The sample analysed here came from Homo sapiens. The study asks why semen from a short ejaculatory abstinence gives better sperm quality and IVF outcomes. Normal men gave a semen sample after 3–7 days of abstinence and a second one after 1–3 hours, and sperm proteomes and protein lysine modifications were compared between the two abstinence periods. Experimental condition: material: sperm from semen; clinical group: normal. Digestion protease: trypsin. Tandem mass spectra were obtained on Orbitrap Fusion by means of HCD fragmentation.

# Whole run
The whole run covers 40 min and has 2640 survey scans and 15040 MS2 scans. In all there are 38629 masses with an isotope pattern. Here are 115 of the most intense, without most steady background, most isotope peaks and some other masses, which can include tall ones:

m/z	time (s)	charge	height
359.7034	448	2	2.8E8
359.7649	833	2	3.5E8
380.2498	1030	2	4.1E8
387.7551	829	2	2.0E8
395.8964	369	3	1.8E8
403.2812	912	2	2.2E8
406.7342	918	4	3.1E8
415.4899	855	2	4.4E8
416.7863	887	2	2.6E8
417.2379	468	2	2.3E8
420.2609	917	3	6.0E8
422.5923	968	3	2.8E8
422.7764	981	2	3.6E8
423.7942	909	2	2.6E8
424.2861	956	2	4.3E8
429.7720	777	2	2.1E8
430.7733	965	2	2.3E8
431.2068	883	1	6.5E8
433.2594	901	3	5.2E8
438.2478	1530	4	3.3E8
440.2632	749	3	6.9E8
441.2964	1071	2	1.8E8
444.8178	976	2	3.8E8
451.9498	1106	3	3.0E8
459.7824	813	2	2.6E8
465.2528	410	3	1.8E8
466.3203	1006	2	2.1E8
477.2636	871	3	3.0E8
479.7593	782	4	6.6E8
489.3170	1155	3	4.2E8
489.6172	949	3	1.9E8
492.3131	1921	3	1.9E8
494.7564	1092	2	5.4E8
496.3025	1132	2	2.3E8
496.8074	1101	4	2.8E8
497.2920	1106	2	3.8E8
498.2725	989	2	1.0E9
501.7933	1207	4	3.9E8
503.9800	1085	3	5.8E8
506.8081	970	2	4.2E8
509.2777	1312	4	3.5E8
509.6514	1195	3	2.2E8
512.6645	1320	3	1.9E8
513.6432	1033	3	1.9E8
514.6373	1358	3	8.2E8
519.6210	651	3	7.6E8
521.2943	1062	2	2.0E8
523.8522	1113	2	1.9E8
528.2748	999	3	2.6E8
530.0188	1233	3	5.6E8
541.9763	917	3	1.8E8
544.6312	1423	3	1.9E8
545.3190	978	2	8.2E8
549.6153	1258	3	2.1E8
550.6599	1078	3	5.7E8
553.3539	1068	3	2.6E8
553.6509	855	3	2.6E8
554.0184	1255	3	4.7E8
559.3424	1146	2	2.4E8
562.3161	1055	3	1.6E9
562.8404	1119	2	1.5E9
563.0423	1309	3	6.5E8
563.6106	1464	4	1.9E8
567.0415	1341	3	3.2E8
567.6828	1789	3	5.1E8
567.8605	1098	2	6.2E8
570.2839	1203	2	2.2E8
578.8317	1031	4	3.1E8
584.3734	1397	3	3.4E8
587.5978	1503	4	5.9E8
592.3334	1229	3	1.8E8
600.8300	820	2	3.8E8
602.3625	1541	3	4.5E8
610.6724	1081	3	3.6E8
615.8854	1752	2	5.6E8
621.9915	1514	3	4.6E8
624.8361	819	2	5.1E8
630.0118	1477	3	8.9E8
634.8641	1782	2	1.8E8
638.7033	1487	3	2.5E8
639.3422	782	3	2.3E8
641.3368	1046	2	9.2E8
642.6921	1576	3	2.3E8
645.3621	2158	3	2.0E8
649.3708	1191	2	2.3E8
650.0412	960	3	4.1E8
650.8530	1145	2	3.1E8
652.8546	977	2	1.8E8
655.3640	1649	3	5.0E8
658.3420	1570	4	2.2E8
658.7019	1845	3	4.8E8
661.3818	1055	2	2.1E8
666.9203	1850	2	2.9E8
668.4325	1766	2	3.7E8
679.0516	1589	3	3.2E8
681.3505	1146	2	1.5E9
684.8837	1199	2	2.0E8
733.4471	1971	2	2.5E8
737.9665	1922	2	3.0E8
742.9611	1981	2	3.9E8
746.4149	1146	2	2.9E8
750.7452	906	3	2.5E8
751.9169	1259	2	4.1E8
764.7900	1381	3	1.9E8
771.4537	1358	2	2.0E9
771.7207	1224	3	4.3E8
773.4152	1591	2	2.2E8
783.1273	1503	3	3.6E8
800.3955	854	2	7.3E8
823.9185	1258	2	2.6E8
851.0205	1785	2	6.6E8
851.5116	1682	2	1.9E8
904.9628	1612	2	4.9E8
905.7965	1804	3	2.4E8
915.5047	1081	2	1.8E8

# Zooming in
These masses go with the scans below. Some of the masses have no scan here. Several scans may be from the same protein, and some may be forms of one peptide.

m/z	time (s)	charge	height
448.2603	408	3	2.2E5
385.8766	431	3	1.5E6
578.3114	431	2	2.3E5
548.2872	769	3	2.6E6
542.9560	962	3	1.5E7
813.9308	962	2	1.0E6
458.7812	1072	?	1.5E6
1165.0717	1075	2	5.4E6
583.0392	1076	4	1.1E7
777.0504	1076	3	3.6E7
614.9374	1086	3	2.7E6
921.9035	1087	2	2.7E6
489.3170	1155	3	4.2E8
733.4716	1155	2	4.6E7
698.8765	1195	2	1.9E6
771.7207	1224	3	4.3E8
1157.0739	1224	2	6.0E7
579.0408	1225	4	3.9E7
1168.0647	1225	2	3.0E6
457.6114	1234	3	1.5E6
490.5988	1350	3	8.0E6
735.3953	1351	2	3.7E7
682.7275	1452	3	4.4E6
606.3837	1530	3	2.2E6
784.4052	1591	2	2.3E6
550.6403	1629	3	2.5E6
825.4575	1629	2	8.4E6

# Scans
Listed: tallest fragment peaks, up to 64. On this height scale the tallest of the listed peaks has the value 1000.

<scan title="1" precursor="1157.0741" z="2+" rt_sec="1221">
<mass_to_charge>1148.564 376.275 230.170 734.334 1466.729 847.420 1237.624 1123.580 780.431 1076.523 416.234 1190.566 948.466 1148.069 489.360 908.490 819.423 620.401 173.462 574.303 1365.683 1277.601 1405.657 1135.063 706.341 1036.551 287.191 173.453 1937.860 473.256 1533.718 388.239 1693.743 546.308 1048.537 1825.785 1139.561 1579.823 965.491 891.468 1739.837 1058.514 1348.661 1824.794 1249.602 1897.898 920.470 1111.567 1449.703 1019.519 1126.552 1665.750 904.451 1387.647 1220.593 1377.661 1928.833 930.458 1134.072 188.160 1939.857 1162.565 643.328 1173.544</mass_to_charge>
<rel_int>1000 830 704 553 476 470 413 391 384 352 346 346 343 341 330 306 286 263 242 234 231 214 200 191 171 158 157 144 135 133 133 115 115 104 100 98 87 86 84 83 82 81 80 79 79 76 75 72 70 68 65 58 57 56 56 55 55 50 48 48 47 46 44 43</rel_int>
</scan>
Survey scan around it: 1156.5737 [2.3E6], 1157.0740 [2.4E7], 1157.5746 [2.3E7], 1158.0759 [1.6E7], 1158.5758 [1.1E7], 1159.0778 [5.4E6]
Annotation: precursor-NH3++ (1148.564) | y1+ (376.275) | cleaved tag (230.170) | b5+ (734.334) | y10+ (1466.729) | b6+ (847.420) | y8+ (1237.624) | y7+ (1123.580) | y4+ (780.431) | b8+ (1076.523) | b2+ (416.234) | b9+ (1190.566) | b7+ (948.466) | precursor-H2O++ (1148.069) | y2+ (489.360) | y5+ (908.490) | a6+ (819.423) | y3+ (620.401) | b4+ (574.303) | y9+ (1365.683) | b10+ (1277.601) | b11+ (1405.657) | a5+ (706.341) | y6+ (1036.551) | b1+ (287.191) | b15+ (1937.860) | b3+ (473.256) | b12+ (1533.718) | a2+ (388.239) | b13+ (1693.743) | a4+ (546.308) | a8+ (1048.537) | b14+ iso1 (1825.785) | y11+ (1579.823) | y5-NH3+ (891.468) | y12+ (1739.837) | b8-H2O+ (1058.514) | y9-NH3+ (1348.661) | b14+ (1824.794) | a10+ (1249.602) | y14+ (1897.898) | a7+ (920.470) | y10-NH3+ (1449.703) | y6-NH3+ (1019.519) | a13+ (1665.750) | b11-H2O+ (1387.647) | y8-NH3+ (1220.593) | a11+ (1377.661) | b7-H2O+ (930.458) | a9+ (1162.565) | b9-NH3+ (1173.544)
Peptide call: [TMT6plex]-GEGTC[Carbamidomethyl]ITQNSQQC[Carbamidomethyl]MLK[TMT6plex]
Match confidence: 0.99
Protein: Acrosomal protein SP-10 (ACRV1, P26436)

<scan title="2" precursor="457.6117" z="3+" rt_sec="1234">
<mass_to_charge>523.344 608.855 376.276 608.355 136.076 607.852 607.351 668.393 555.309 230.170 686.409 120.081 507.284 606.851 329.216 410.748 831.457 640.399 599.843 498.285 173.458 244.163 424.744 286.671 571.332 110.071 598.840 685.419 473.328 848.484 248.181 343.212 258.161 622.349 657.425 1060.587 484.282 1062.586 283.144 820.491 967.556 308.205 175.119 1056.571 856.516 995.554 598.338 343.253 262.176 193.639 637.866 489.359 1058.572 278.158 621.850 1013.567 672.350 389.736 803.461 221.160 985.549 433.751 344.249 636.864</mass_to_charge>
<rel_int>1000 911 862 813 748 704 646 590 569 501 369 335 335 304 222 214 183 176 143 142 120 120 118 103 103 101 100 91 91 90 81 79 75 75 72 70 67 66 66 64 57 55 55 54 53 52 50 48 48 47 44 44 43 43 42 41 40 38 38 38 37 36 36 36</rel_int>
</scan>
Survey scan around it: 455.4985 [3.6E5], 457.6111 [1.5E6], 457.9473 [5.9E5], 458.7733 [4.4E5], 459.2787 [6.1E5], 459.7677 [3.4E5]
Annotation: y2+ (523.344) | y1+ (376.276) | imm(Y) (136.076) | b4-NH3+ (668.393) | b3-NH3+ (555.309) | cleaved tag (230.170) | y3+ (686.409) | imm(F) (120.081) | b5-NH3+ (831.457) | b5++ (424.744) | b3++ (286.671) | b4+ (685.419) | b5+ (848.484) | b4++ (343.212) | b2++ (258.161) | a4+ (657.425) | y6-H2O++ (484.282) | a5+ (820.491) | a6+ (967.556) | y5+ (856.516) | b6+ (995.554) | y2++ (262.176) | b1++ (193.639) | b3-NH3++ (278.158) | y6+ (985.549)
Peptide call: [TMT6plex]-REGLYFK[TMT6plex]
Match confidence: 0.99
Protein: Profilin-4 (PFN4, Q8NHR9)

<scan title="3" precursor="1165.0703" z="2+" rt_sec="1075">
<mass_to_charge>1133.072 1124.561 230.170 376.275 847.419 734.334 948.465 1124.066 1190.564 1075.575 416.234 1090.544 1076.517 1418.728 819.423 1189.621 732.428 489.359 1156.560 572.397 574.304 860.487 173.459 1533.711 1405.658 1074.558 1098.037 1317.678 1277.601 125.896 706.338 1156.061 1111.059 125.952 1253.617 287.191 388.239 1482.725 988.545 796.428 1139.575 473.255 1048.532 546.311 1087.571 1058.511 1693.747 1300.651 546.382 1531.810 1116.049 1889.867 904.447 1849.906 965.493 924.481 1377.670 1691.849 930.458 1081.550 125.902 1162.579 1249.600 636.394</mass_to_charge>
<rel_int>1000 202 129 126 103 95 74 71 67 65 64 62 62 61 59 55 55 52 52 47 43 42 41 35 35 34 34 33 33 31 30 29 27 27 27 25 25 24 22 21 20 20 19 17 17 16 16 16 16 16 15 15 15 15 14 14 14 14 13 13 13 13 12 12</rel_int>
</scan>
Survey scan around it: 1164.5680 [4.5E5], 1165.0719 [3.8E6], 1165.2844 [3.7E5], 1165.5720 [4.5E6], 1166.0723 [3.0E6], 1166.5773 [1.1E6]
Against scan 1, this peptide measures about 15.99 Da heavier. Shared peaks include that scan's b8+, b9+, b10+, b11+, b12+, b13+, y1+ and y2+. Shifted by that mass: scan 1's y3+ to 636.394, y4+ to 796.428, y5+ to 924.481, y7+ to 1139.575, y8+ to 1253.617.
Annotation: precursor-CH4SO++ (1133.072) | cleaved tag (230.170) | y1+ (376.275) | b6+ (847.419) | b5+ (734.334) | b7+ (948.465) | b9+ (1190.564) | y7-CH4SO+ (1075.575) | b2+ (416.234) | b8+ (1076.517) | y10-CH4SO+ (1418.728) | a6+ (819.423) | y8-CH4SO+ (1189.621) | y4-CH4SO+ (732.428) | y2+ (489.359) | precursor-NH3++ (1156.560) | y3-CH4SO+ (572.397) | b4+ (574.304) | y5-CH4SO+ (860.487) | b12+ (1533.711) | b11+ (1405.658) | y9-CH4SO+ (1317.678) | b10+ (1277.601) | a5+ (706.338) | precursor-H2O++ (1156.061) | y8+ (1253.617) | b1+ (287.191) | a2+ (388.239) | y10+ (1482.725) | y6-CH4SO+ (988.545) | y4+ (796.428) | y7+ (1139.575) | b3+ (473.255) | a8+ (1048.532) | a4+ (546.311) | b8-H2O+ (1058.511) | b13+ (1693.747) | y11-CH4SO+ (1531.810) | b15-CH4SO+ (1889.867) | y14-CH4SO+ (1849.906) | y5+ (924.481) | a11+ (1377.670) | y12-CH4SO+ (1691.849) | b7-H2O+ (930.458) | a9+ (1162.579) | a10+ (1249.600) | y3+ (636.394)
Peptide call: [TMT6plex]-GEGTC[Carbamidomethyl]ITQNSQQC[Carbamidomethyl]M[Oxidation]LK[TMT6plex]
Match confidence: 0.99
Protein: Acrosomal protein SP-10 (ACRV1, P26436)

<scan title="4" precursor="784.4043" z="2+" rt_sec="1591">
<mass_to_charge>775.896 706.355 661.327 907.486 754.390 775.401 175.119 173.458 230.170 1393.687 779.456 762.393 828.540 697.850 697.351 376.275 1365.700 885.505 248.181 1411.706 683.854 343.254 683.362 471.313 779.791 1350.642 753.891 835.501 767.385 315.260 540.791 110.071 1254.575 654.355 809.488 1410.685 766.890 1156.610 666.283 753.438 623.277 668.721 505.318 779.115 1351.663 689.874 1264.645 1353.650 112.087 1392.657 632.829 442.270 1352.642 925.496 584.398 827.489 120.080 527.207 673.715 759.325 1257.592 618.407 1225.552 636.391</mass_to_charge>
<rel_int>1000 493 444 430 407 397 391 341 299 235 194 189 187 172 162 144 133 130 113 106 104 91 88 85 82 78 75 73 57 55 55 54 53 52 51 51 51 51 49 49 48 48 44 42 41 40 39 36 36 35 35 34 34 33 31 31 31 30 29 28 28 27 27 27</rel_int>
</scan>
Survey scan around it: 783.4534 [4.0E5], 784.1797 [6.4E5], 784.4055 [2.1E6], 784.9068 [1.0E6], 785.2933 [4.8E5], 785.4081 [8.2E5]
Annotation: none
Peptide call: unidentified

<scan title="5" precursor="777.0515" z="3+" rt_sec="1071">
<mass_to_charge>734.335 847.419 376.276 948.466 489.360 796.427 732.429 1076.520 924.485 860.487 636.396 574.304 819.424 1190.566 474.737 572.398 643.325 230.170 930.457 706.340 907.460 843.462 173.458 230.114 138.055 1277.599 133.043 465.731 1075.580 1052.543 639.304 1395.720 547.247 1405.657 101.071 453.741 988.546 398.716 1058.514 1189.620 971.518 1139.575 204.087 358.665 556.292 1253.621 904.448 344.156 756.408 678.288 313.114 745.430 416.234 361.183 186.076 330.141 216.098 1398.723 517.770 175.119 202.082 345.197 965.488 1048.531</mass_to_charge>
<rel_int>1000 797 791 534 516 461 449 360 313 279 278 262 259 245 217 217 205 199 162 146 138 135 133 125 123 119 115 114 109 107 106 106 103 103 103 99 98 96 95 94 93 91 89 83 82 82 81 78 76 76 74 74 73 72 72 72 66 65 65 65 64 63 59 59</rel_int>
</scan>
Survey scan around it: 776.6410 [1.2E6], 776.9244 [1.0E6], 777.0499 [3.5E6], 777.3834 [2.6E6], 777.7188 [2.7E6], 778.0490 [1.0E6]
The same neutral mass as scan 3, in a different charge state and at about the same time. Recurring here: that scan's b11+, y1+, y2+, y3+, y4+, y5+, y7+ and y8+.
Annotation: b5+ (734.335) | b6+ (847.419) | y1+ (376.276) | b7+ (948.466) | y2+ (489.360) | y4+ (796.427) | y4-CH4SO+ (732.429) | b8+ (1076.520) | y5+ (924.485) | y5-CH4SO+ (860.487) | y3+ (636.396) | b4+ (574.304) | a6+ (819.424) | b9+ (1190.566) | y3-CH4SO+ (572.398) | cleaved tag (230.170) | b7-H2O+ (930.457) | a5+ (706.340) | y5-NH3+ (907.460) | int TQ (230.114) | b10+ (1277.599) | imm(C(cam)) (133.043) | y7-CH4SO+ (1075.580) | y6+ (1052.543) | b11+ (1405.657) | imm(Q) (101.071) | y6-CH4SO+ (988.546) | y4++ (398.716) | b8-H2O+ (1058.514) | y8-CH4SO+ (1189.620) | y7+ (1139.575) | b4-H2O+ (556.292) | y8+ (1253.621) | int TQN (344.156) | b2+ (416.234) | int QNS (330.141) | int SQ (216.098) | int NS (202.082) | a8+ (1048.531)
Peptide call: [TMT6plex]-GEGTC[Carbamidomethyl]ITQNSQQC[Carbamidomethyl]M[Oxidation]LK[TMT6plex]
Match confidence: 0.99
Protein: Acrosomal protein SP-10 (ACRV1, P26436)

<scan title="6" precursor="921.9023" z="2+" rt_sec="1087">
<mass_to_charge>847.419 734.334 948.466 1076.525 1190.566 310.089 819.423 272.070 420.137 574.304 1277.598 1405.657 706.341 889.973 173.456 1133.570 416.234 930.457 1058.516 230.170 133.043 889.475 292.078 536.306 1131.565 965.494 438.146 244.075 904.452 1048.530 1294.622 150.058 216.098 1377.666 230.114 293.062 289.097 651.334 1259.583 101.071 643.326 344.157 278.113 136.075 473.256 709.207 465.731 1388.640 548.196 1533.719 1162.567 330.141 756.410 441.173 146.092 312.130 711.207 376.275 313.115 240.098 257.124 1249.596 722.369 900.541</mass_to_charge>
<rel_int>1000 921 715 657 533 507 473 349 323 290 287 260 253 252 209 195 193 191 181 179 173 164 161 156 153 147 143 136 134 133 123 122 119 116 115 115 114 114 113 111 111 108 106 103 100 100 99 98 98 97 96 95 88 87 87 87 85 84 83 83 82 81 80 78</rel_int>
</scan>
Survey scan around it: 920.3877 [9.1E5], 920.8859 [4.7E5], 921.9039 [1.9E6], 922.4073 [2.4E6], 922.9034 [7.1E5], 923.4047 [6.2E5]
Against scan 1, this peptide measures about 470.34 Da lighter. The peaks in common include scan 1's b5+, b6+, b7+, b8+, b9+, b10+, b11+ and b12+. Moved by the same mass: that scan's y3+ to 150.058 (y1+ here), y4+ to 310.089 (y2+ here), y5+ to 438.146 (y3+ here).
Annotation: b6+ (847.419) | b5+ (734.334) | b7+ (948.466) | b8+ (1076.525) | b9+ (1190.566) | y2+ (310.089) | a6+ (819.423) | y3-H2O+ (420.137) | b4+ (574.304) | b10+ (1277.598) | b11+ (1405.657) | a5+ (706.341) | b2+ (416.234) | b7-H2O+ (930.457) | b8-H2O+ (1058.516) | cleaved tag (230.170) | imm(C(cam)) (133.043) | y2-H2O+ (292.078) | y3+ (438.146) | a8+ (1048.530) | y1+ (150.058) | int SQ (216.098) | a11+ (1377.666) | int TQ (230.114) | int QC[Carbamidomethyl] (289.097) | b10-H2O+ (1259.583) | imm(Q) (101.071) | int TQN (344.157) | b3+ (473.256) | b11-NH3+ (1388.640) | y4-H2O+ (548.196) | b12+ (1533.719) | a9+ (1162.567) | int QNS (330.141) | int QNS-H2O (312.130) | int QQ (257.124)
Peptide call: [TMT6plex]-GEGTC[Carbamidomethyl]ITQNSQQC[Carbamidomethyl]M
Match confidence: 0.99
Protein: Acrosomal protein SP-10 (ACRV1, P26436)

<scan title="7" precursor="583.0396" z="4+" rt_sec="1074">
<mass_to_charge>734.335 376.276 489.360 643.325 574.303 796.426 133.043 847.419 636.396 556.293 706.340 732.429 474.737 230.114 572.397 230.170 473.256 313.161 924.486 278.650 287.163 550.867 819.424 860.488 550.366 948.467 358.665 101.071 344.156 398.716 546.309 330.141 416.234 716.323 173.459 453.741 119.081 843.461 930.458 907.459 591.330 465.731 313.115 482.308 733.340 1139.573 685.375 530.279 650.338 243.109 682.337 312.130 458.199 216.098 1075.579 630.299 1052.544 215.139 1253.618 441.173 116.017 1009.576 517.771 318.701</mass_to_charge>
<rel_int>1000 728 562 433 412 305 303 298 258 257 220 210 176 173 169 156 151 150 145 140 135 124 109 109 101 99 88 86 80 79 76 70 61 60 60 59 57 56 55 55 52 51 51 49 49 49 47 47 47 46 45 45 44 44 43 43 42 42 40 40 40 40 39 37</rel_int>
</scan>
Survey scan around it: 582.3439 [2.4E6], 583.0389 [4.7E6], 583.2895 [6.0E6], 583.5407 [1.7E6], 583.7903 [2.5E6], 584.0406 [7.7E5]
Same neutral mass as scan 3, at another charge and at about the same time. Recurring here: scan 3's b7+, y1+, y2+, y3+, y4+, y5+, y7+ and y8+.
Annotation: b5+ (734.335) | y1+ (376.276) | y2+ (489.360) | b4+ (574.303) | y4+ (796.426) | imm(C(cam)) (133.043) | b6+ (847.419) | y3+ (636.396) | b4-H2O+ (556.293) | a5+ (706.340) | y4-CH4SO+ (732.429) | int TQ (230.114) | y3-CH4SO+ (572.397) | cleaved tag (230.170) | b3+ (473.256) | y5+ (924.486) | a6+ (819.424) | y5-CH4SO+ (860.488) | b7+ (948.467) | imm(Q) (101.071) | int TQN (344.156) | y4++ (398.716) | a4+ (546.309) | int QNS (330.141) | b2+ (416.234) | b5-H2O+ (716.323) | b7-H2O+ (930.458) | y5-NH3+ (907.459) | y7+ (1139.573) | int QN (243.109) | y9-H2O++ (682.337) | int QNS-H2O (312.130) | int QNSQ (458.199) | int SQ (216.098) | y7-CH4SO+ (1075.579) | y6+ (1052.544) | int IT (215.139) | y8+ (1253.618) | y3++ (318.701)
Peptide call: [TMT6plex]-GEGTC[Carbamidomethyl]ITQNSQQC[Carbamidomethyl]M[Oxidation]LK[TMT6plex]
Match confidence: 0.99
Protein: Acrosomal protein SP-10 (ACRV1, P26436)

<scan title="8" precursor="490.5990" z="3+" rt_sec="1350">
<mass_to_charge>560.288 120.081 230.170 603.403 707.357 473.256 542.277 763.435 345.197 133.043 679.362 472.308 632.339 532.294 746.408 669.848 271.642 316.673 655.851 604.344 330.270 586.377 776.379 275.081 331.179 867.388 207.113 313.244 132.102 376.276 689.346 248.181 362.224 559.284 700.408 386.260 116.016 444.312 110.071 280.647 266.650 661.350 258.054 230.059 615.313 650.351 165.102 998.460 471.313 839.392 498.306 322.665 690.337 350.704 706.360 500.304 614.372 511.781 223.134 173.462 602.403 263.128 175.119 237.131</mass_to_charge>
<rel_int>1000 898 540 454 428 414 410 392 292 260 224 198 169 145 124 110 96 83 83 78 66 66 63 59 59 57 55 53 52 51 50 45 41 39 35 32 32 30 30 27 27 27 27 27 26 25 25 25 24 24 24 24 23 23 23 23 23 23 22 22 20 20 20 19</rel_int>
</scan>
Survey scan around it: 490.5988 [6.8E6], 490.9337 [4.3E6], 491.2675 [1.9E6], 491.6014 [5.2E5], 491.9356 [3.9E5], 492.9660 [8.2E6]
Annotation: b3+ (560.288) | imm(F) (120.081) | cleaved tag (230.170) | y3+ (603.403) | b4+ (707.357) | b2+ (473.256) | b3-H2O+ (542.277) | y4+ (763.435) | b1+ (345.197) | imm(C(cam)) (133.043) | a4+ (679.362) | int NK[TMT6plex] (472.308) | int C[Carbamidomethyl]NK[TMT6plex] (632.339) | a3+ (532.294) | y4-NH3+ (746.408) | b7++ (669.848) | y3-NH3+ (586.377) | int C[Carbamidomethyl]N (275.081) | b5+ (867.388) | y1+ (132.102) | b4-H2O+ (689.346) | int NK[TMT6plex]-CO (444.312) | a5+ (839.392) | b4-NH3+ (690.337)
Peptide call: [TMT6plex]-N[Deamidated]QSFC[Carbamidomethyl]NK[TMT6plex]I
Match confidence: 0.99
Protein: Acrosomal protein SP-10 (ACRV1, P26436)

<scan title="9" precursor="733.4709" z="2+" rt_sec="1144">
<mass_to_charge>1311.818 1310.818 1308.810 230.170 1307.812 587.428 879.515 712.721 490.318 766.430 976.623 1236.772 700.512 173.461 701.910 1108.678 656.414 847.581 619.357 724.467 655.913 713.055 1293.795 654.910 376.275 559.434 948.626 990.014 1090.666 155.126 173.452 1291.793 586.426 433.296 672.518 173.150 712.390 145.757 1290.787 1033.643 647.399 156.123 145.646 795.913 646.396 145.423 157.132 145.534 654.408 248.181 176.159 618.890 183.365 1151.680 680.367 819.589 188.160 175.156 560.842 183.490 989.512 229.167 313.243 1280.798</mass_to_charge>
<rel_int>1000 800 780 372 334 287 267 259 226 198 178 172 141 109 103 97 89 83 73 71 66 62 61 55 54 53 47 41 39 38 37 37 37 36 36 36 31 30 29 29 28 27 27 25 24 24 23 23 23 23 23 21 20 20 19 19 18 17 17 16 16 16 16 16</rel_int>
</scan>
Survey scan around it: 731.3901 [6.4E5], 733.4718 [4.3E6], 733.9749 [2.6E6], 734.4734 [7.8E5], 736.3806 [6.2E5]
Annotation: cleaved tag (230.170) | b1+ (587.428) | y6+ (879.515) | y3+ (490.318) | y5+ (766.430) | b4+ (976.623) | b2+ (700.512) | b3+ (847.581) | y4+ (619.357) | precursor-H2O++ (724.467) | y1+ (376.275) | a1+ (559.434) | a4+ (948.626) | b6+ (1090.666) | y2+ (433.296) | a2+ (672.518) | b5+ (1033.643) | a3+ (819.589)
Peptide call: [TMT6plex]-K[TMT6plex]LFEGGK[TMT6plex]
Match confidence: 0.65
Could also be: [TMT6plex]-K[TMT6plex]IFEGGK[TMT6plex], 0.35
I/L variants: identical fragment masses.
Protein: Acrosomal protein SP-10 (ACRV1, P26436) (or a close relative)

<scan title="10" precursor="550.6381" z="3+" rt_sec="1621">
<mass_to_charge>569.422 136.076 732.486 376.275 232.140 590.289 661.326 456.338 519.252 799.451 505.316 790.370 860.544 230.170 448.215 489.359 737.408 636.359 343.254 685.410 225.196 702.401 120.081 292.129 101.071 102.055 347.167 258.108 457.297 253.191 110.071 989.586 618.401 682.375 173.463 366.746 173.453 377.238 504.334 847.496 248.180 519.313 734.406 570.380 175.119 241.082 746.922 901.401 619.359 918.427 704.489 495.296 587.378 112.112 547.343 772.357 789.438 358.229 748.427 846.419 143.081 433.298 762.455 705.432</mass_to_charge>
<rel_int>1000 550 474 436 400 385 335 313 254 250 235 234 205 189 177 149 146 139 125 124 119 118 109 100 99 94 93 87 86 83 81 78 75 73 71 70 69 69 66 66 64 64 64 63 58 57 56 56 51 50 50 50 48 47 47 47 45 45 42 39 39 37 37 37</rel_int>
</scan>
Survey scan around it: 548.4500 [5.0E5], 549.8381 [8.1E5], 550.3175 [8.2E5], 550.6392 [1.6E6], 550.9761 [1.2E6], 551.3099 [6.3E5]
Annotation: b3+ (569.422) | imm(Y) (136.076) | b4+ (732.486) | y2+ (232.140) | y6+ (590.289) | y7+ (661.326) | b2+ (456.338) | y5+ (519.252) | y8+ (790.370) | b5+ (860.544) | cleaved tag (230.170) | y4+ (448.215) | b1+ (343.254) | int YQ (292.129) | imm(Q) (101.071) | imm(E) (102.055) | y3+ (347.167) | int QE (258.108) | b6+ (989.586) | y1+ (175.119) | y9-NH3+ (901.401) | y9+ (918.427) | a4+ (704.489) | y8-H2O+ (772.357) | int AA (143.081)
Peptide call: [TMT6plex]-LILYQEAAATN[Deamidated]GR
Match confidence: 0.99
Protein: Nucleoporin NDC1 (NDC1, Q9BTX1)

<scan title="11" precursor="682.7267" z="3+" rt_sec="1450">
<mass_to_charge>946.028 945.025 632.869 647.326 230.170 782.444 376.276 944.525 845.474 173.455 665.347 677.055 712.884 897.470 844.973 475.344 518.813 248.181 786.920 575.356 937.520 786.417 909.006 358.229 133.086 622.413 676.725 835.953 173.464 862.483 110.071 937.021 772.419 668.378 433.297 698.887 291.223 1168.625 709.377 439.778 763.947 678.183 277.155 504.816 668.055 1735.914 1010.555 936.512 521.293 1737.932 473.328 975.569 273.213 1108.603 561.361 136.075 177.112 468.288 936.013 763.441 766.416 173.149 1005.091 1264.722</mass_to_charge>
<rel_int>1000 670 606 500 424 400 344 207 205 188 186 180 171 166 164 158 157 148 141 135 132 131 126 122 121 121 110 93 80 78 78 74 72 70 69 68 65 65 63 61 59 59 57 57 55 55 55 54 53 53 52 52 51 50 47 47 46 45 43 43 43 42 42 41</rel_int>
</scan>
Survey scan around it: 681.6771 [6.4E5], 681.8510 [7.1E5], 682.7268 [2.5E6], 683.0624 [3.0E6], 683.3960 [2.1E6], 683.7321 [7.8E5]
Annotation: b7++ (632.869) | cleaved tag (230.170) | y4+ (782.444) | y1+ (376.276) | y10++ iso1 (845.474) | precursor-NH3+++ (677.055) | b8++ (712.884) | y5+ (897.470) | y10++ (844.973) | y2+ (475.344) | b5++ (518.813) | b9++ iso1 (786.920) | b6++ (575.356) | b9++ (786.417) | b1+ (358.229) | y3+ (622.413) | precursor-H2O+++ (676.725) | b10++ (835.953) | y8+ (1168.625) | b3++ (439.778) | y9++ iso1 (763.947) | y6+ (1010.555) | b2+ (521.293) | imm(Y) (136.075) | b4++ (468.288) | y9++ (763.441) | b7+ (1264.722)
Peptide call: [TMT6plex]-QYK[TMT6plex]GTLDC[Carbamidomethyl]FVK[TMT6plex]
Match confidence: 0.99
Protein: ADP/ATP translocase 4 (SLC25A31, Q9H0C2)

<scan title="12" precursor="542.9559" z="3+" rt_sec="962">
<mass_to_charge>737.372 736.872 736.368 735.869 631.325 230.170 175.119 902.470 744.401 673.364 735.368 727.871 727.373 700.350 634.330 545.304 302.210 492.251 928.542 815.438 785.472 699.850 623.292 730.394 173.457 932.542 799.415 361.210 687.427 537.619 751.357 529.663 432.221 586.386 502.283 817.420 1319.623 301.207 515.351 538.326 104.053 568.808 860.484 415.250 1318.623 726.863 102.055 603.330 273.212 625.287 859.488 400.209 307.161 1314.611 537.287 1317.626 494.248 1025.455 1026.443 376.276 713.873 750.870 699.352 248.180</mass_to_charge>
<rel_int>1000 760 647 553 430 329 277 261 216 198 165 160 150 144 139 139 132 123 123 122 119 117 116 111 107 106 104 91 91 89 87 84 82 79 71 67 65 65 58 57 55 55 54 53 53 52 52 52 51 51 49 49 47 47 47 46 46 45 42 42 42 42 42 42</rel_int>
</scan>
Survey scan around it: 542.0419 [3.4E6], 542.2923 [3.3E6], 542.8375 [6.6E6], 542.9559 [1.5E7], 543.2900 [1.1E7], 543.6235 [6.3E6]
Annotation: cleaved tag (230.170) | y1+ (175.119) | y3++ (302.210) | b2+ (492.251) | b3+ (623.292) | b1+ (361.210) | b4+ (751.357) | y3-NH3+ (586.386) | y2-NH3+ (515.351) | imm(M) (104.053) | y6-NH3+ iso1 (860.484) | imm(E) (102.055) | y6-NH3+ (859.488)
Peptide call: [TMT6plex]-MMMQSGEAK[TMT6plex]R
Match confidence: 0.90
Protein: ADP/ATP translocase 4 (SLC25A31, Q9H0C2)

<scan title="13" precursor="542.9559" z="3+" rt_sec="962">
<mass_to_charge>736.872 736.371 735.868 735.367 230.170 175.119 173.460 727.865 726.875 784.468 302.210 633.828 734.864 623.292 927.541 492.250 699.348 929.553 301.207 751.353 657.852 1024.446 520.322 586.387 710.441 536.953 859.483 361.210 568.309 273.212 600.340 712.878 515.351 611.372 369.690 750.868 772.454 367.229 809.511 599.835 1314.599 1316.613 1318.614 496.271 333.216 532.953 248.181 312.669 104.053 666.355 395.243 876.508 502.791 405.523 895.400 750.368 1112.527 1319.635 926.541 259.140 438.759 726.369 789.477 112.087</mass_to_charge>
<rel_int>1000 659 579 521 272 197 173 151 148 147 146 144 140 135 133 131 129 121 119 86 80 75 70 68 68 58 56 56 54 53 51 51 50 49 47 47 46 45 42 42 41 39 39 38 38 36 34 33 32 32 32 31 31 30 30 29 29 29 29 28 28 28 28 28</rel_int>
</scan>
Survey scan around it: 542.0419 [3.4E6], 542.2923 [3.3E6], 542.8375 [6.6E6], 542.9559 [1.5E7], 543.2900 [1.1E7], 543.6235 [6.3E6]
Same precursor as scan 12 and at about the same time. Recurring here: that scan's b1+, b2+, b3+, b4+, y1+ and y3++.
Annotation: cleaved tag (230.170) | y1+ (175.119) | b9++ (726.875) | y3++ (302.210) | y9++ (633.828) | b3+ (623.292) | b2+ (492.250) | b4+ (751.353) | b7+ (1024.446) | y3-NH3+ (586.387) | precursor-H2O+++ (536.953) | y6-NH3+ (859.483) | b1+ (361.210) | y8++ (568.309) | y2-NH3+ (515.351) | y5-NH3+ (772.454) | a1+ (333.216) | imm(M) (104.053) | y5++ (395.243) | y6+ (876.508) | y7++ (502.791) | b6+ (895.400) | y6++ (438.759) | y5+ (789.477) | imm(R-NH3) (112.087)
Peptide call: [TMT6plex]-MMMQSGEAK[TMT6plex]R
Match confidence: 0.99
Protein: ADP/ATP translocase 4 (SLC25A31, Q9H0C2)

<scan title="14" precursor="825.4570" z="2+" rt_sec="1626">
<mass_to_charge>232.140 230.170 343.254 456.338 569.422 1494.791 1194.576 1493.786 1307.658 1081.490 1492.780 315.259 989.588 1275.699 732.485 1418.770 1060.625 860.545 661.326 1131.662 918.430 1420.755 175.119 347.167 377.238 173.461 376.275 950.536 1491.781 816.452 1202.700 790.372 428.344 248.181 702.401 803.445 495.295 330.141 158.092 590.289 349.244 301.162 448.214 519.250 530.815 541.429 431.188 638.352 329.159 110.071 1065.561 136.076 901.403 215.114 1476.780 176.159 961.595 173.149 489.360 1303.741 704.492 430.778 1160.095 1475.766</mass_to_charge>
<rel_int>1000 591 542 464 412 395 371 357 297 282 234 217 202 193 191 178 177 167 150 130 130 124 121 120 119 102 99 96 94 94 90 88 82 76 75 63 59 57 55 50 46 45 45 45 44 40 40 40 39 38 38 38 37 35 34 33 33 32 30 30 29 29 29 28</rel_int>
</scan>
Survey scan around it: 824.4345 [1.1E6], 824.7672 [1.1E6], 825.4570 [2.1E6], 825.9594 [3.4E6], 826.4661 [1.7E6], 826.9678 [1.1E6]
Same neutral mass as scan 10, at another charge and at about the same time. Recurring here: that scan's y2+, y3+, y4+, y5+, y6+, y7+, y8+ and y9+.
Annotation: y2+ (232.140) | cleaved tag (230.170) | b1+ (343.254) | b2+ (456.338) | b3+ (569.422) | y11+ (1194.576) | y12+ (1307.658) | y10+ (1081.490) | a1+ (315.259) | b6+ (989.588) | b4+ (732.485) | b11+ (1418.770) | b7+ (1060.625) | b5+ (860.545) | y7+ (661.326) | b8+ (1131.662) | y9+ (918.430) | y1+ (175.119) | y3+ (347.167) | precursor-H2O++ (816.452) | b9+ (1202.700) | y8+ (790.372) | a2+ (428.344) | y3-NH3+ (330.141) | y1-NH3+ (158.092) | y6+ (590.289) | y4+ (448.214) | y5+ (519.250) | a3+ (541.429) | y4-NH3+ (431.188) | y3-H2O+ (329.159) | imm(Y) (136.076) | y9-NH3+ (901.403) | y2-NH3+ (215.114) | a6+ (961.595) | b10+ (1303.741) | a4+ (704.492)
Peptide call: [TMT6plex]-LILYQEAAATN[Deamidated]GR
Match confidence: 0.99
Protein: Nucleoporin NDC1 (NDC1, Q9BTX1)

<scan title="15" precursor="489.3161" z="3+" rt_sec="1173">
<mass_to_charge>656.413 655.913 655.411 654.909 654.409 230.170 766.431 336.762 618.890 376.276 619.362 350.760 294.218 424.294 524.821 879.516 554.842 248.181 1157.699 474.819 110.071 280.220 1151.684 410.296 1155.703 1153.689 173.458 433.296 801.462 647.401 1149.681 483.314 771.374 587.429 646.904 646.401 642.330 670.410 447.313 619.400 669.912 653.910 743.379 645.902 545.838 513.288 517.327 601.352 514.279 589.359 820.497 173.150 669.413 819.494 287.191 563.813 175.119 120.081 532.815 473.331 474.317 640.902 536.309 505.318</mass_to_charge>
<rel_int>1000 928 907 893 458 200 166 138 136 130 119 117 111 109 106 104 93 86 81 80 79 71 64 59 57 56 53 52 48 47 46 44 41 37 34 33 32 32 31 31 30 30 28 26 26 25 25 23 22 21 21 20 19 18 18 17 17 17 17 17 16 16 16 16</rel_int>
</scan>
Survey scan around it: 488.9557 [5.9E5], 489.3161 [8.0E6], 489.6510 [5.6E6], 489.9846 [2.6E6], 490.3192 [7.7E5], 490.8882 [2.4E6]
Annotation: cleaved tag (230.170) | y5+ (766.431) | y1+ (376.276) | y4+ (619.362) | b2++ (350.760) | b1++ (294.218) | b3++ (424.294) | y6+ (879.516) | y2+ (433.296) | precursor-H2O+++ (483.314) | b1+ (587.429) | b6++ (545.838) | b5++ (517.327) | y4-H2O+ (601.352) | imm(F) (120.081)
Peptide call: [TMT6plex]-K[TMT6plex]LFEGGK[TMT6plex]
Match confidence: 0.60
Could also be: [TMT6plex]-K[TMT6plex]IFEGGK[TMT6plex], 0.30
I/L variants: identical fragment masses.
Protein: Acrosomal protein SP-10 (ACRV1, P26436) (or a close relative)

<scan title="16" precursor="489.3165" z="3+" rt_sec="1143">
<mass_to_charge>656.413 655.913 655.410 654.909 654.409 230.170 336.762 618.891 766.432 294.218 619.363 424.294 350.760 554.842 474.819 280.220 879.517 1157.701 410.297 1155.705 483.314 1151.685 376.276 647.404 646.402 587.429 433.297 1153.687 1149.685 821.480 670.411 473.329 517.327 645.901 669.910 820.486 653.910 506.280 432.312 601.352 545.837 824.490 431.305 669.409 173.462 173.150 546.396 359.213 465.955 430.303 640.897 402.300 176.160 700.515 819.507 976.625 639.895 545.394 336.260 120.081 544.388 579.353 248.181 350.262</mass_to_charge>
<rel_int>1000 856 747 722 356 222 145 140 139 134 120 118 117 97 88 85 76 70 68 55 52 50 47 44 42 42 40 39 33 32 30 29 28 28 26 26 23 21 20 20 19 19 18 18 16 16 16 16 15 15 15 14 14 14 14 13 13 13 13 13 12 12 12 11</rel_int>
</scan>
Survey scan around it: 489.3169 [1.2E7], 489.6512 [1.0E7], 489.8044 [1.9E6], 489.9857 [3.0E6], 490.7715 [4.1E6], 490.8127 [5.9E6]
Annotation: cleaved tag (230.170) | y5+ (766.432) | b1++ (294.218) | y4+ (619.363) | b3++ (424.294) | b2++ (350.760) | y6+ (879.517) | precursor-H2O+++ (483.314) | y1+ (376.276) | b1+ (587.429) | y2+ (433.297) | b5++ (517.327) | y4-H2O+ (601.352) | b6++ (545.837) | b2+ (700.515) | b4+ (976.625) | imm(F) (120.081)
Peptide call: [TMT6plex]-K[TMT6plex]LFEGGK[TMT6plex]
Match confidence: 0.65
Could also be: [TMT6plex]-K[TMT6plex]IFEGGK[TMT6plex], 0.35
I/L variants: identical fragment masses.
Protein: Acrosomal protein SP-10 (ACRV1, P26436) (or a close relative)

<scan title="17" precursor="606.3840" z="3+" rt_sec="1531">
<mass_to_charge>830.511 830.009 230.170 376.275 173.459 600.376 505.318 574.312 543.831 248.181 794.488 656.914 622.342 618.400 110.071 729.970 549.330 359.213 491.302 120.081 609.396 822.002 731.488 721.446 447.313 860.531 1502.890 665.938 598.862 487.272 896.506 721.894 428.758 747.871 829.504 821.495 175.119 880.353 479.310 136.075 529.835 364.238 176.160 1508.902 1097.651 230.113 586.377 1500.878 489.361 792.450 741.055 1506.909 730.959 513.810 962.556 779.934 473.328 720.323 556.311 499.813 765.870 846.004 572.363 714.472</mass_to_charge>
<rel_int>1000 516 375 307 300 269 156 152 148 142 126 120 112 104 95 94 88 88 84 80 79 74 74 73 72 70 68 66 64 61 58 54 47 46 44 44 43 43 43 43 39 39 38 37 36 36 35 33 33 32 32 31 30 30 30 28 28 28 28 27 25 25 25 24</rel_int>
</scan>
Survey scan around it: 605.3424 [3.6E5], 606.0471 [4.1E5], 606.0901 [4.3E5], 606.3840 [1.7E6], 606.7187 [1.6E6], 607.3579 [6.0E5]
Annotation: cleaved tag (230.170) | y1+ (376.275) | b6++ (600.376) | y2+ (505.318) | b5++ (543.831) | b7++ (656.914) | y3+ (618.400) | y8++ (729.970) | b1+ (359.213) | y6++ (609.396) | y4+ (731.488) | b8++ (721.446) | y5+ (860.531) | y7++ (665.938) | b2+ (487.272) | b4++ (479.310) | a3+ (572.363)
Peptide call: [TMT6plex]-EQIK[TMT6plex]ELIEK[TMT6plex]
Match confidence: 0.99
Protein: TSC22 domain family protein 1 (TSC22D1, Q15714)

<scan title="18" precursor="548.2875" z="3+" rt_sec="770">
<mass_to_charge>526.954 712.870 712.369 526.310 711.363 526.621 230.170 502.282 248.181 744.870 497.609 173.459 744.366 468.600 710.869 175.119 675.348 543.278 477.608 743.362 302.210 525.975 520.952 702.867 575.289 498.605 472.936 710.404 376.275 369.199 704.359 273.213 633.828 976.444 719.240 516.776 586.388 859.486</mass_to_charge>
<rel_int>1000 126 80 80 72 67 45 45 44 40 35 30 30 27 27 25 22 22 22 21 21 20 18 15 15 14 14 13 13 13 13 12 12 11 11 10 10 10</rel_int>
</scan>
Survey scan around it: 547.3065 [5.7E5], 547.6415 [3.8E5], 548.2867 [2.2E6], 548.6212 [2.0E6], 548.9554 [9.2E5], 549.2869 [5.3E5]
Relative to scan 13, this peptide measures about 15.99 Da heavier. Recurring here: scan 13's y1+, y3++ and y9++.
Annotation: precursor-CH4SO+++ (526.954) | cleaved tag (230.170) | y1+ (175.119) | y3++ (302.210) | b3-CH4SO+ (575.289) | y9++ (633.828) | b7-CH4SO+ (976.444) | y3-NH3+ (586.388) | y6-NH3+ (859.486)
Peptide call: [TMT6plex]-M[Oxidation]MMQSGEAK[TMT6plex]R
Match confidence: 0.75
Could also be: [TMT6plex]-MM[Oxidation]MQSGEAK[TMT6plex]R, 0.10; [TMT6plex]-MMM[Oxidation]QSGEAK[TMT6plex]R, 0.05
The fragments leave the site open.
Protein: ADP/ATP translocase 4 (SLC25A31, Q9H0C2)

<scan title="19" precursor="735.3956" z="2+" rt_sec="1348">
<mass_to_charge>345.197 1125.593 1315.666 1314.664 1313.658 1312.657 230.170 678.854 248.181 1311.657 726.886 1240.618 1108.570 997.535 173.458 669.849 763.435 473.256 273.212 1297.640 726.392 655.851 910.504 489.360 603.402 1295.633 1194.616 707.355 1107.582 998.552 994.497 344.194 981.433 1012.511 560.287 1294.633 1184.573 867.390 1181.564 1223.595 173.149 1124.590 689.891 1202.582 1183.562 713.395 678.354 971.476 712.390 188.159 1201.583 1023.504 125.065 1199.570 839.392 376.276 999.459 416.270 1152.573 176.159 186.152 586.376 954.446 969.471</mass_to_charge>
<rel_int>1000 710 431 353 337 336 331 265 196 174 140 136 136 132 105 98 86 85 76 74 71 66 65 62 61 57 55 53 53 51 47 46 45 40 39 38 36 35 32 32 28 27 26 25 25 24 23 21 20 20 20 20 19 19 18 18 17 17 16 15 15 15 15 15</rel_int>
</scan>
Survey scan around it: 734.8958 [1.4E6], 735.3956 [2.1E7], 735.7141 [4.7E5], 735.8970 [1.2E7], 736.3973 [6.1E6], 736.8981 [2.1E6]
Same neutral mass as scan 8, at another charge and at about the same time. Recurring here: that scan's b1+, b2+, b3+, b4+, b5+, b7++, y3+ and y4+.
Annotation: b1+ (345.197) | y7+ (1125.593) | cleaved tag (230.170) | precursor-NH3++ (726.886) | y7-NH3+ (1108.570) | y6+ (997.535) | b7++ (669.849) | y4+ (763.435) | b2+ (473.256) | precursor-H2O++ (726.392) | y5+ (910.504) | y2+ (489.360) | y3+ (603.402) | b4+ (707.355) | y7-H2O+ (1107.582) | b6+ (981.433) | b3+ (560.287) | b5+ (867.390) | a5+ (839.392) | y3-NH3+ (586.376)
Peptide call: [TMT6plex]-N[Deamidated]QSFC[Carbamidomethyl]NK[TMT6plex]I
Match confidence: 0.99
Protein: Acrosomal protein SP-10 (ACRV1, P26436)

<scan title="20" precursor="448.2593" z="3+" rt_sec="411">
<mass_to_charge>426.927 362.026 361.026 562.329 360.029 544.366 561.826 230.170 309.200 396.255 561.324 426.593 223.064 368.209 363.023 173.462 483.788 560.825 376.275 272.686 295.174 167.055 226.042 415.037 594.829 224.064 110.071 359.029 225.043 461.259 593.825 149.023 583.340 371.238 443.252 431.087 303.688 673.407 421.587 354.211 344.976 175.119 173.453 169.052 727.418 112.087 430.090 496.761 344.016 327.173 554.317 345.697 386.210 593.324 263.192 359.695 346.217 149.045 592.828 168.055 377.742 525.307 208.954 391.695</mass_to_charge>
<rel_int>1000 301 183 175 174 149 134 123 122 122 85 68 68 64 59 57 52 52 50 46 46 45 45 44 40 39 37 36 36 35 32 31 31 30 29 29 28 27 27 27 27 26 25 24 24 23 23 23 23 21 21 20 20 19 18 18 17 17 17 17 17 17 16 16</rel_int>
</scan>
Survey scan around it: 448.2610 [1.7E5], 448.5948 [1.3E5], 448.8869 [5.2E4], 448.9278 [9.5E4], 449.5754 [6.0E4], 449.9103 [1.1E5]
Annotation: precursor-CH4SO+++ (426.927) | y3+ (544.366) | cleaved tag (230.170) | y6++ (483.788) | y1+ (376.275) | y3++ (272.686) | imm(H) (110.071) | y4+ (673.407) | imm(R-NH3) (112.087) | b3-NH3++ (327.173) | b4-NH3++ (391.695)
Peptide call: [TMT6plex]-M[Oxidation]HREPAK[TMT6plex]
Match confidence: 0.90
Protein: ADP/ATP translocase 4 (SLC25A31, Q9H0C2)

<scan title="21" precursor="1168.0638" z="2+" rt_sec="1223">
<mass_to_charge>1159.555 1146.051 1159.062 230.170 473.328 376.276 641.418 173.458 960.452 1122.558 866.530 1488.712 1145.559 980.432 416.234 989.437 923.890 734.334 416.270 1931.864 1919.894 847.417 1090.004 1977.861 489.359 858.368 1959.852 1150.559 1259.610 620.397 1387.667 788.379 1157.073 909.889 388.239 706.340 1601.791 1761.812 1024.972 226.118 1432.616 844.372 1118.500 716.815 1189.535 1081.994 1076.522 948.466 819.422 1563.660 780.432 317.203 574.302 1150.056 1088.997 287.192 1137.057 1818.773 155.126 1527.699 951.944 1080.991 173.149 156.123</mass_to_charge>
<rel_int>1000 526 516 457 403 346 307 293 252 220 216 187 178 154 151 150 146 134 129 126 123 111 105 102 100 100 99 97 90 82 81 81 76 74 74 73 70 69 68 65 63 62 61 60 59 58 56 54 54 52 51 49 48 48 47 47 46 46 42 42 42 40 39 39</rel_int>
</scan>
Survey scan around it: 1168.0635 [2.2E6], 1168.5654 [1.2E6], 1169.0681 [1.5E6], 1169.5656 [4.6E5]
Annotation: none
Peptide call: no peptide assigned

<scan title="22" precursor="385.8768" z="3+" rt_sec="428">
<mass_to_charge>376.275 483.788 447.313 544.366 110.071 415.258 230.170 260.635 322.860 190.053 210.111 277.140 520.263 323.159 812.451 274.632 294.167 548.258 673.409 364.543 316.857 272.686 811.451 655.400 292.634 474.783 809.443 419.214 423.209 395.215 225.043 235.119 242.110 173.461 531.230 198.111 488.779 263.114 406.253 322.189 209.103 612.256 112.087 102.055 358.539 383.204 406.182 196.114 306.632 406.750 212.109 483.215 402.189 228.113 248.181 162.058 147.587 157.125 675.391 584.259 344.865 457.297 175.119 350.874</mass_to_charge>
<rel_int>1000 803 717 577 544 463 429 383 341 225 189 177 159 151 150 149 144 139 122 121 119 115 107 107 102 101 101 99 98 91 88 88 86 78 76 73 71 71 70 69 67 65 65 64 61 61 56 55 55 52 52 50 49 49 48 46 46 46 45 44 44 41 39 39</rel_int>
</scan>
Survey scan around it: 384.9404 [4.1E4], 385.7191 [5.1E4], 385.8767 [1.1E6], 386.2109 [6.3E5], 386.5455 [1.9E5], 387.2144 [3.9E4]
Compared with scan 20, this peptide measures about 187.15 Da lighter. Shared peaks include that scan's y1+, y3+, y3++, y4+ and y6++.
Annotation: y1+ (376.275) | y6++ (483.788) | y2+ (447.313) | y3+ (544.366) | imm(H) (110.071) | y5++ (415.258) | cleaved tag (230.170) | y6+++ (322.860) | b1+ (190.053) | int HREP (520.263) | int HR (294.167) | b4-CH4SO+ (548.258) | y4+ (673.409) | precursor-CH4SO+++ (364.543) | y3++ (272.686) | y4-H2O+ (655.400) | y6-H2O++ (474.783) | b3-CH4SO+ (419.214) | int HRE (423.209) | b3++ (242.110) | b2-CH4SO+ (263.114) | y5-H2O++ (406.253) | b4+ (612.256) | imm(R-NH3) (112.087) | imm(E) (102.055) | int REP (383.204) | b4++ (306.632) | y5-NH3++ (406.750) | b3+ (483.215) | a1+ (162.058) | a4+ (584.259)
Peptide call: [Acetyl]-M[Oxidation]HREPAK[TMT6plex]
Match confidence: 0.99
Protein: ADP/ATP translocase 4 (SLC25A31, Q9H0C2)

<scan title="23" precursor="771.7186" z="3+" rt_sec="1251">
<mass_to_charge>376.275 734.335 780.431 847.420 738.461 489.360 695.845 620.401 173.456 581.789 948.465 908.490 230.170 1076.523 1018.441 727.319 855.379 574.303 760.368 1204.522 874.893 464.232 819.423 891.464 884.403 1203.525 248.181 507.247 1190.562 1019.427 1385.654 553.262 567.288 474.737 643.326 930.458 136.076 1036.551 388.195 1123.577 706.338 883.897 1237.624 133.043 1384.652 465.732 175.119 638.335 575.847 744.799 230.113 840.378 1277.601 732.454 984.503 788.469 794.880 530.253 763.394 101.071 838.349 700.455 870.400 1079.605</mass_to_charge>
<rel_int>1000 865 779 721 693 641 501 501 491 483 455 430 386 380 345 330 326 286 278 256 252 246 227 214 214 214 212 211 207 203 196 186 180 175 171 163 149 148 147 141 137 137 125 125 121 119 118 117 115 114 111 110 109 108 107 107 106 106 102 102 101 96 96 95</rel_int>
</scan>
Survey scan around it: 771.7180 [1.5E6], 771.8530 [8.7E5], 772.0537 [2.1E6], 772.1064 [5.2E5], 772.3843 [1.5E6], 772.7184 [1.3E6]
The same neutral mass as scan 1, at another charge. Recurring here: that scan's y1+, y2+, y3+, y4+, y5+, y6+, y7+ and y8+.
Annotation: y1+ (376.275) | b5+ (734.335) | y4+ (780.431) | b6+ (847.420) | y2+ (489.360) | y3+ (620.401) | b7+ (948.465) | y5+ (908.490) | cleaved tag (230.170) | b8+ (1076.523) | b4+ (574.303) | a6+ (819.423) | y5-NH3+ (891.464) | b9+ (1190.562) | b7-H2O+ (930.458) | y6+ (1036.551) | y7+ (1123.577) | a5+ (706.338) | y8+ (1237.624) | imm(C(cam)) (133.043) | int TQ (230.113) | b10+ (1277.601) | imm(Q) (101.071)
Peptide call: [TMT6plex]-GEGTC[Carbamidomethyl]ITQNSQQC[Carbamidomethyl]MLK[TMT6plex]
Match confidence: 0.99
Protein: Acrosomal protein SP-10 (ACRV1, P26436)

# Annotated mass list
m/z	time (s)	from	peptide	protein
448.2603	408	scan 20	[TMT6plex]-M[Oxidation]HREPAK[TMT6plex]	SLC25A31
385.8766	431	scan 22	[Acetyl]-M[Oxidation]HREPAK[TMT6plex]	SLC25A31
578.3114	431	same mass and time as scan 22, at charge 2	[Acetyl]-M[Oxidation]HREPAK[TMT6plex]	SLC25A31
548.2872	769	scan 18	[TMT6plex]-M[Oxidation]MMQSGEAK[TMT6plex]R (site uncertain)	SLC25A31
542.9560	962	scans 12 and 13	[TMT6plex]-MMMQSGEAK[TMT6plex]R	SLC25A31
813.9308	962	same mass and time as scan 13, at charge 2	[TMT6plex]-MMMQSGEAK[TMT6plex]R	SLC25A31
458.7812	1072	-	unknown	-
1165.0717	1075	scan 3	[TMT6plex]-GEGTC[Carbamidomethyl]ITQNSQQC[Carbamidomethyl]M[Oxidation]LK[TMT6plex]	ACRV1
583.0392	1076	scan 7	[TMT6plex]-GEGTC[Carbamidomethyl]ITQNSQQC[Carbamidomethyl]M[Oxidation]LK[TMT6plex]	ACRV1
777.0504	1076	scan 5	[TMT6plex]-GEGTC[Carbamidomethyl]ITQNSQQC[Carbamidomethyl]M[Oxidation]LK[TMT6plex]	ACRV1
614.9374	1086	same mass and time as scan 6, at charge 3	[TMT6plex]-GEGTC[Carbamidomethyl]ITQNSQQC[Carbamidomethyl]M	ACRV1
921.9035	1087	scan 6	[TMT6plex]-GEGTC[Carbamidomethyl]ITQNSQQC[Carbamidomethyl]M	ACRV1
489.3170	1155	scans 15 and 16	[TMT6plex]-K[TMT6plex]LFEGGK[TMT6plex] (I or L uncertain)	ACRV1 (or a close relative)
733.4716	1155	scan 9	[TMT6plex]-K[TMT6plex]LFEGGK[TMT6plex] (I or L uncertain)	ACRV1 (or a close relative)
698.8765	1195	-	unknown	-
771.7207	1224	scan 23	[TMT6plex]-GEGTC[Carbamidomethyl]ITQNSQQC[Carbamidomethyl]MLK[TMT6plex]	ACRV1
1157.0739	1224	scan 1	[TMT6plex]-GEGTC[Carbamidomethyl]ITQNSQQC[Carbamidomethyl]MLK[TMT6plex]	ACRV1
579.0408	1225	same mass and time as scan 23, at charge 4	[TMT6plex]-GEGTC[Carbamidomethyl]ITQNSQQC[Carbamidomethyl]MLK[TMT6plex]	ACRV1
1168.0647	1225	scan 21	unknown	-
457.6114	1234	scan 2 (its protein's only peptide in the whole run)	[TMT6plex]-REGLYFK[TMT6plex]	PFN4 (rests on one peptide)
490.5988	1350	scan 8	[TMT6plex]-N[Deamidated]QSFC[Carbamidomethyl]NK[TMT6plex]I	ACRV1
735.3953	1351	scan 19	[TMT6plex]-N[Deamidated]QSFC[Carbamidomethyl]NK[TMT6plex]I	ACRV1
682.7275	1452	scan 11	[TMT6plex]-QYK[TMT6plex]GTLDC[Carbamidomethyl]FVK[TMT6plex]	SLC25A31
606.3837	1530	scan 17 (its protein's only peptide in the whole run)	[TMT6plex]-EQIK[TMT6plex]ELIEK[TMT6plex]	TSC22D1 (rests on one peptide)
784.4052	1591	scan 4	unknown	-
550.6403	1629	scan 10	[TMT6plex]-LILYQEAAATN[Deamidated]GR	NDC1
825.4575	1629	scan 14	[TMT6plex]-LILYQEAAATN[Deamidated]GR	NDC1

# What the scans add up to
- Scans 1, 3, 5, 6, 7, 8, 9, 15, 16, 19 and 23: 4 peptides of Acrosomal protein SP-10 (ACRV1, P26436). These scans cover residues 205-227 and 258-265 of its 265 residues. 1 of the peptides could also come from a close relative.
- Scans 11, 12, 13, 18, 20 and 22: 3 peptides of ADP/ATP translocase 4 (SLC25A31, Q9H0C2). These scans cover residues 1-7 and 250-270 of its 315 residues.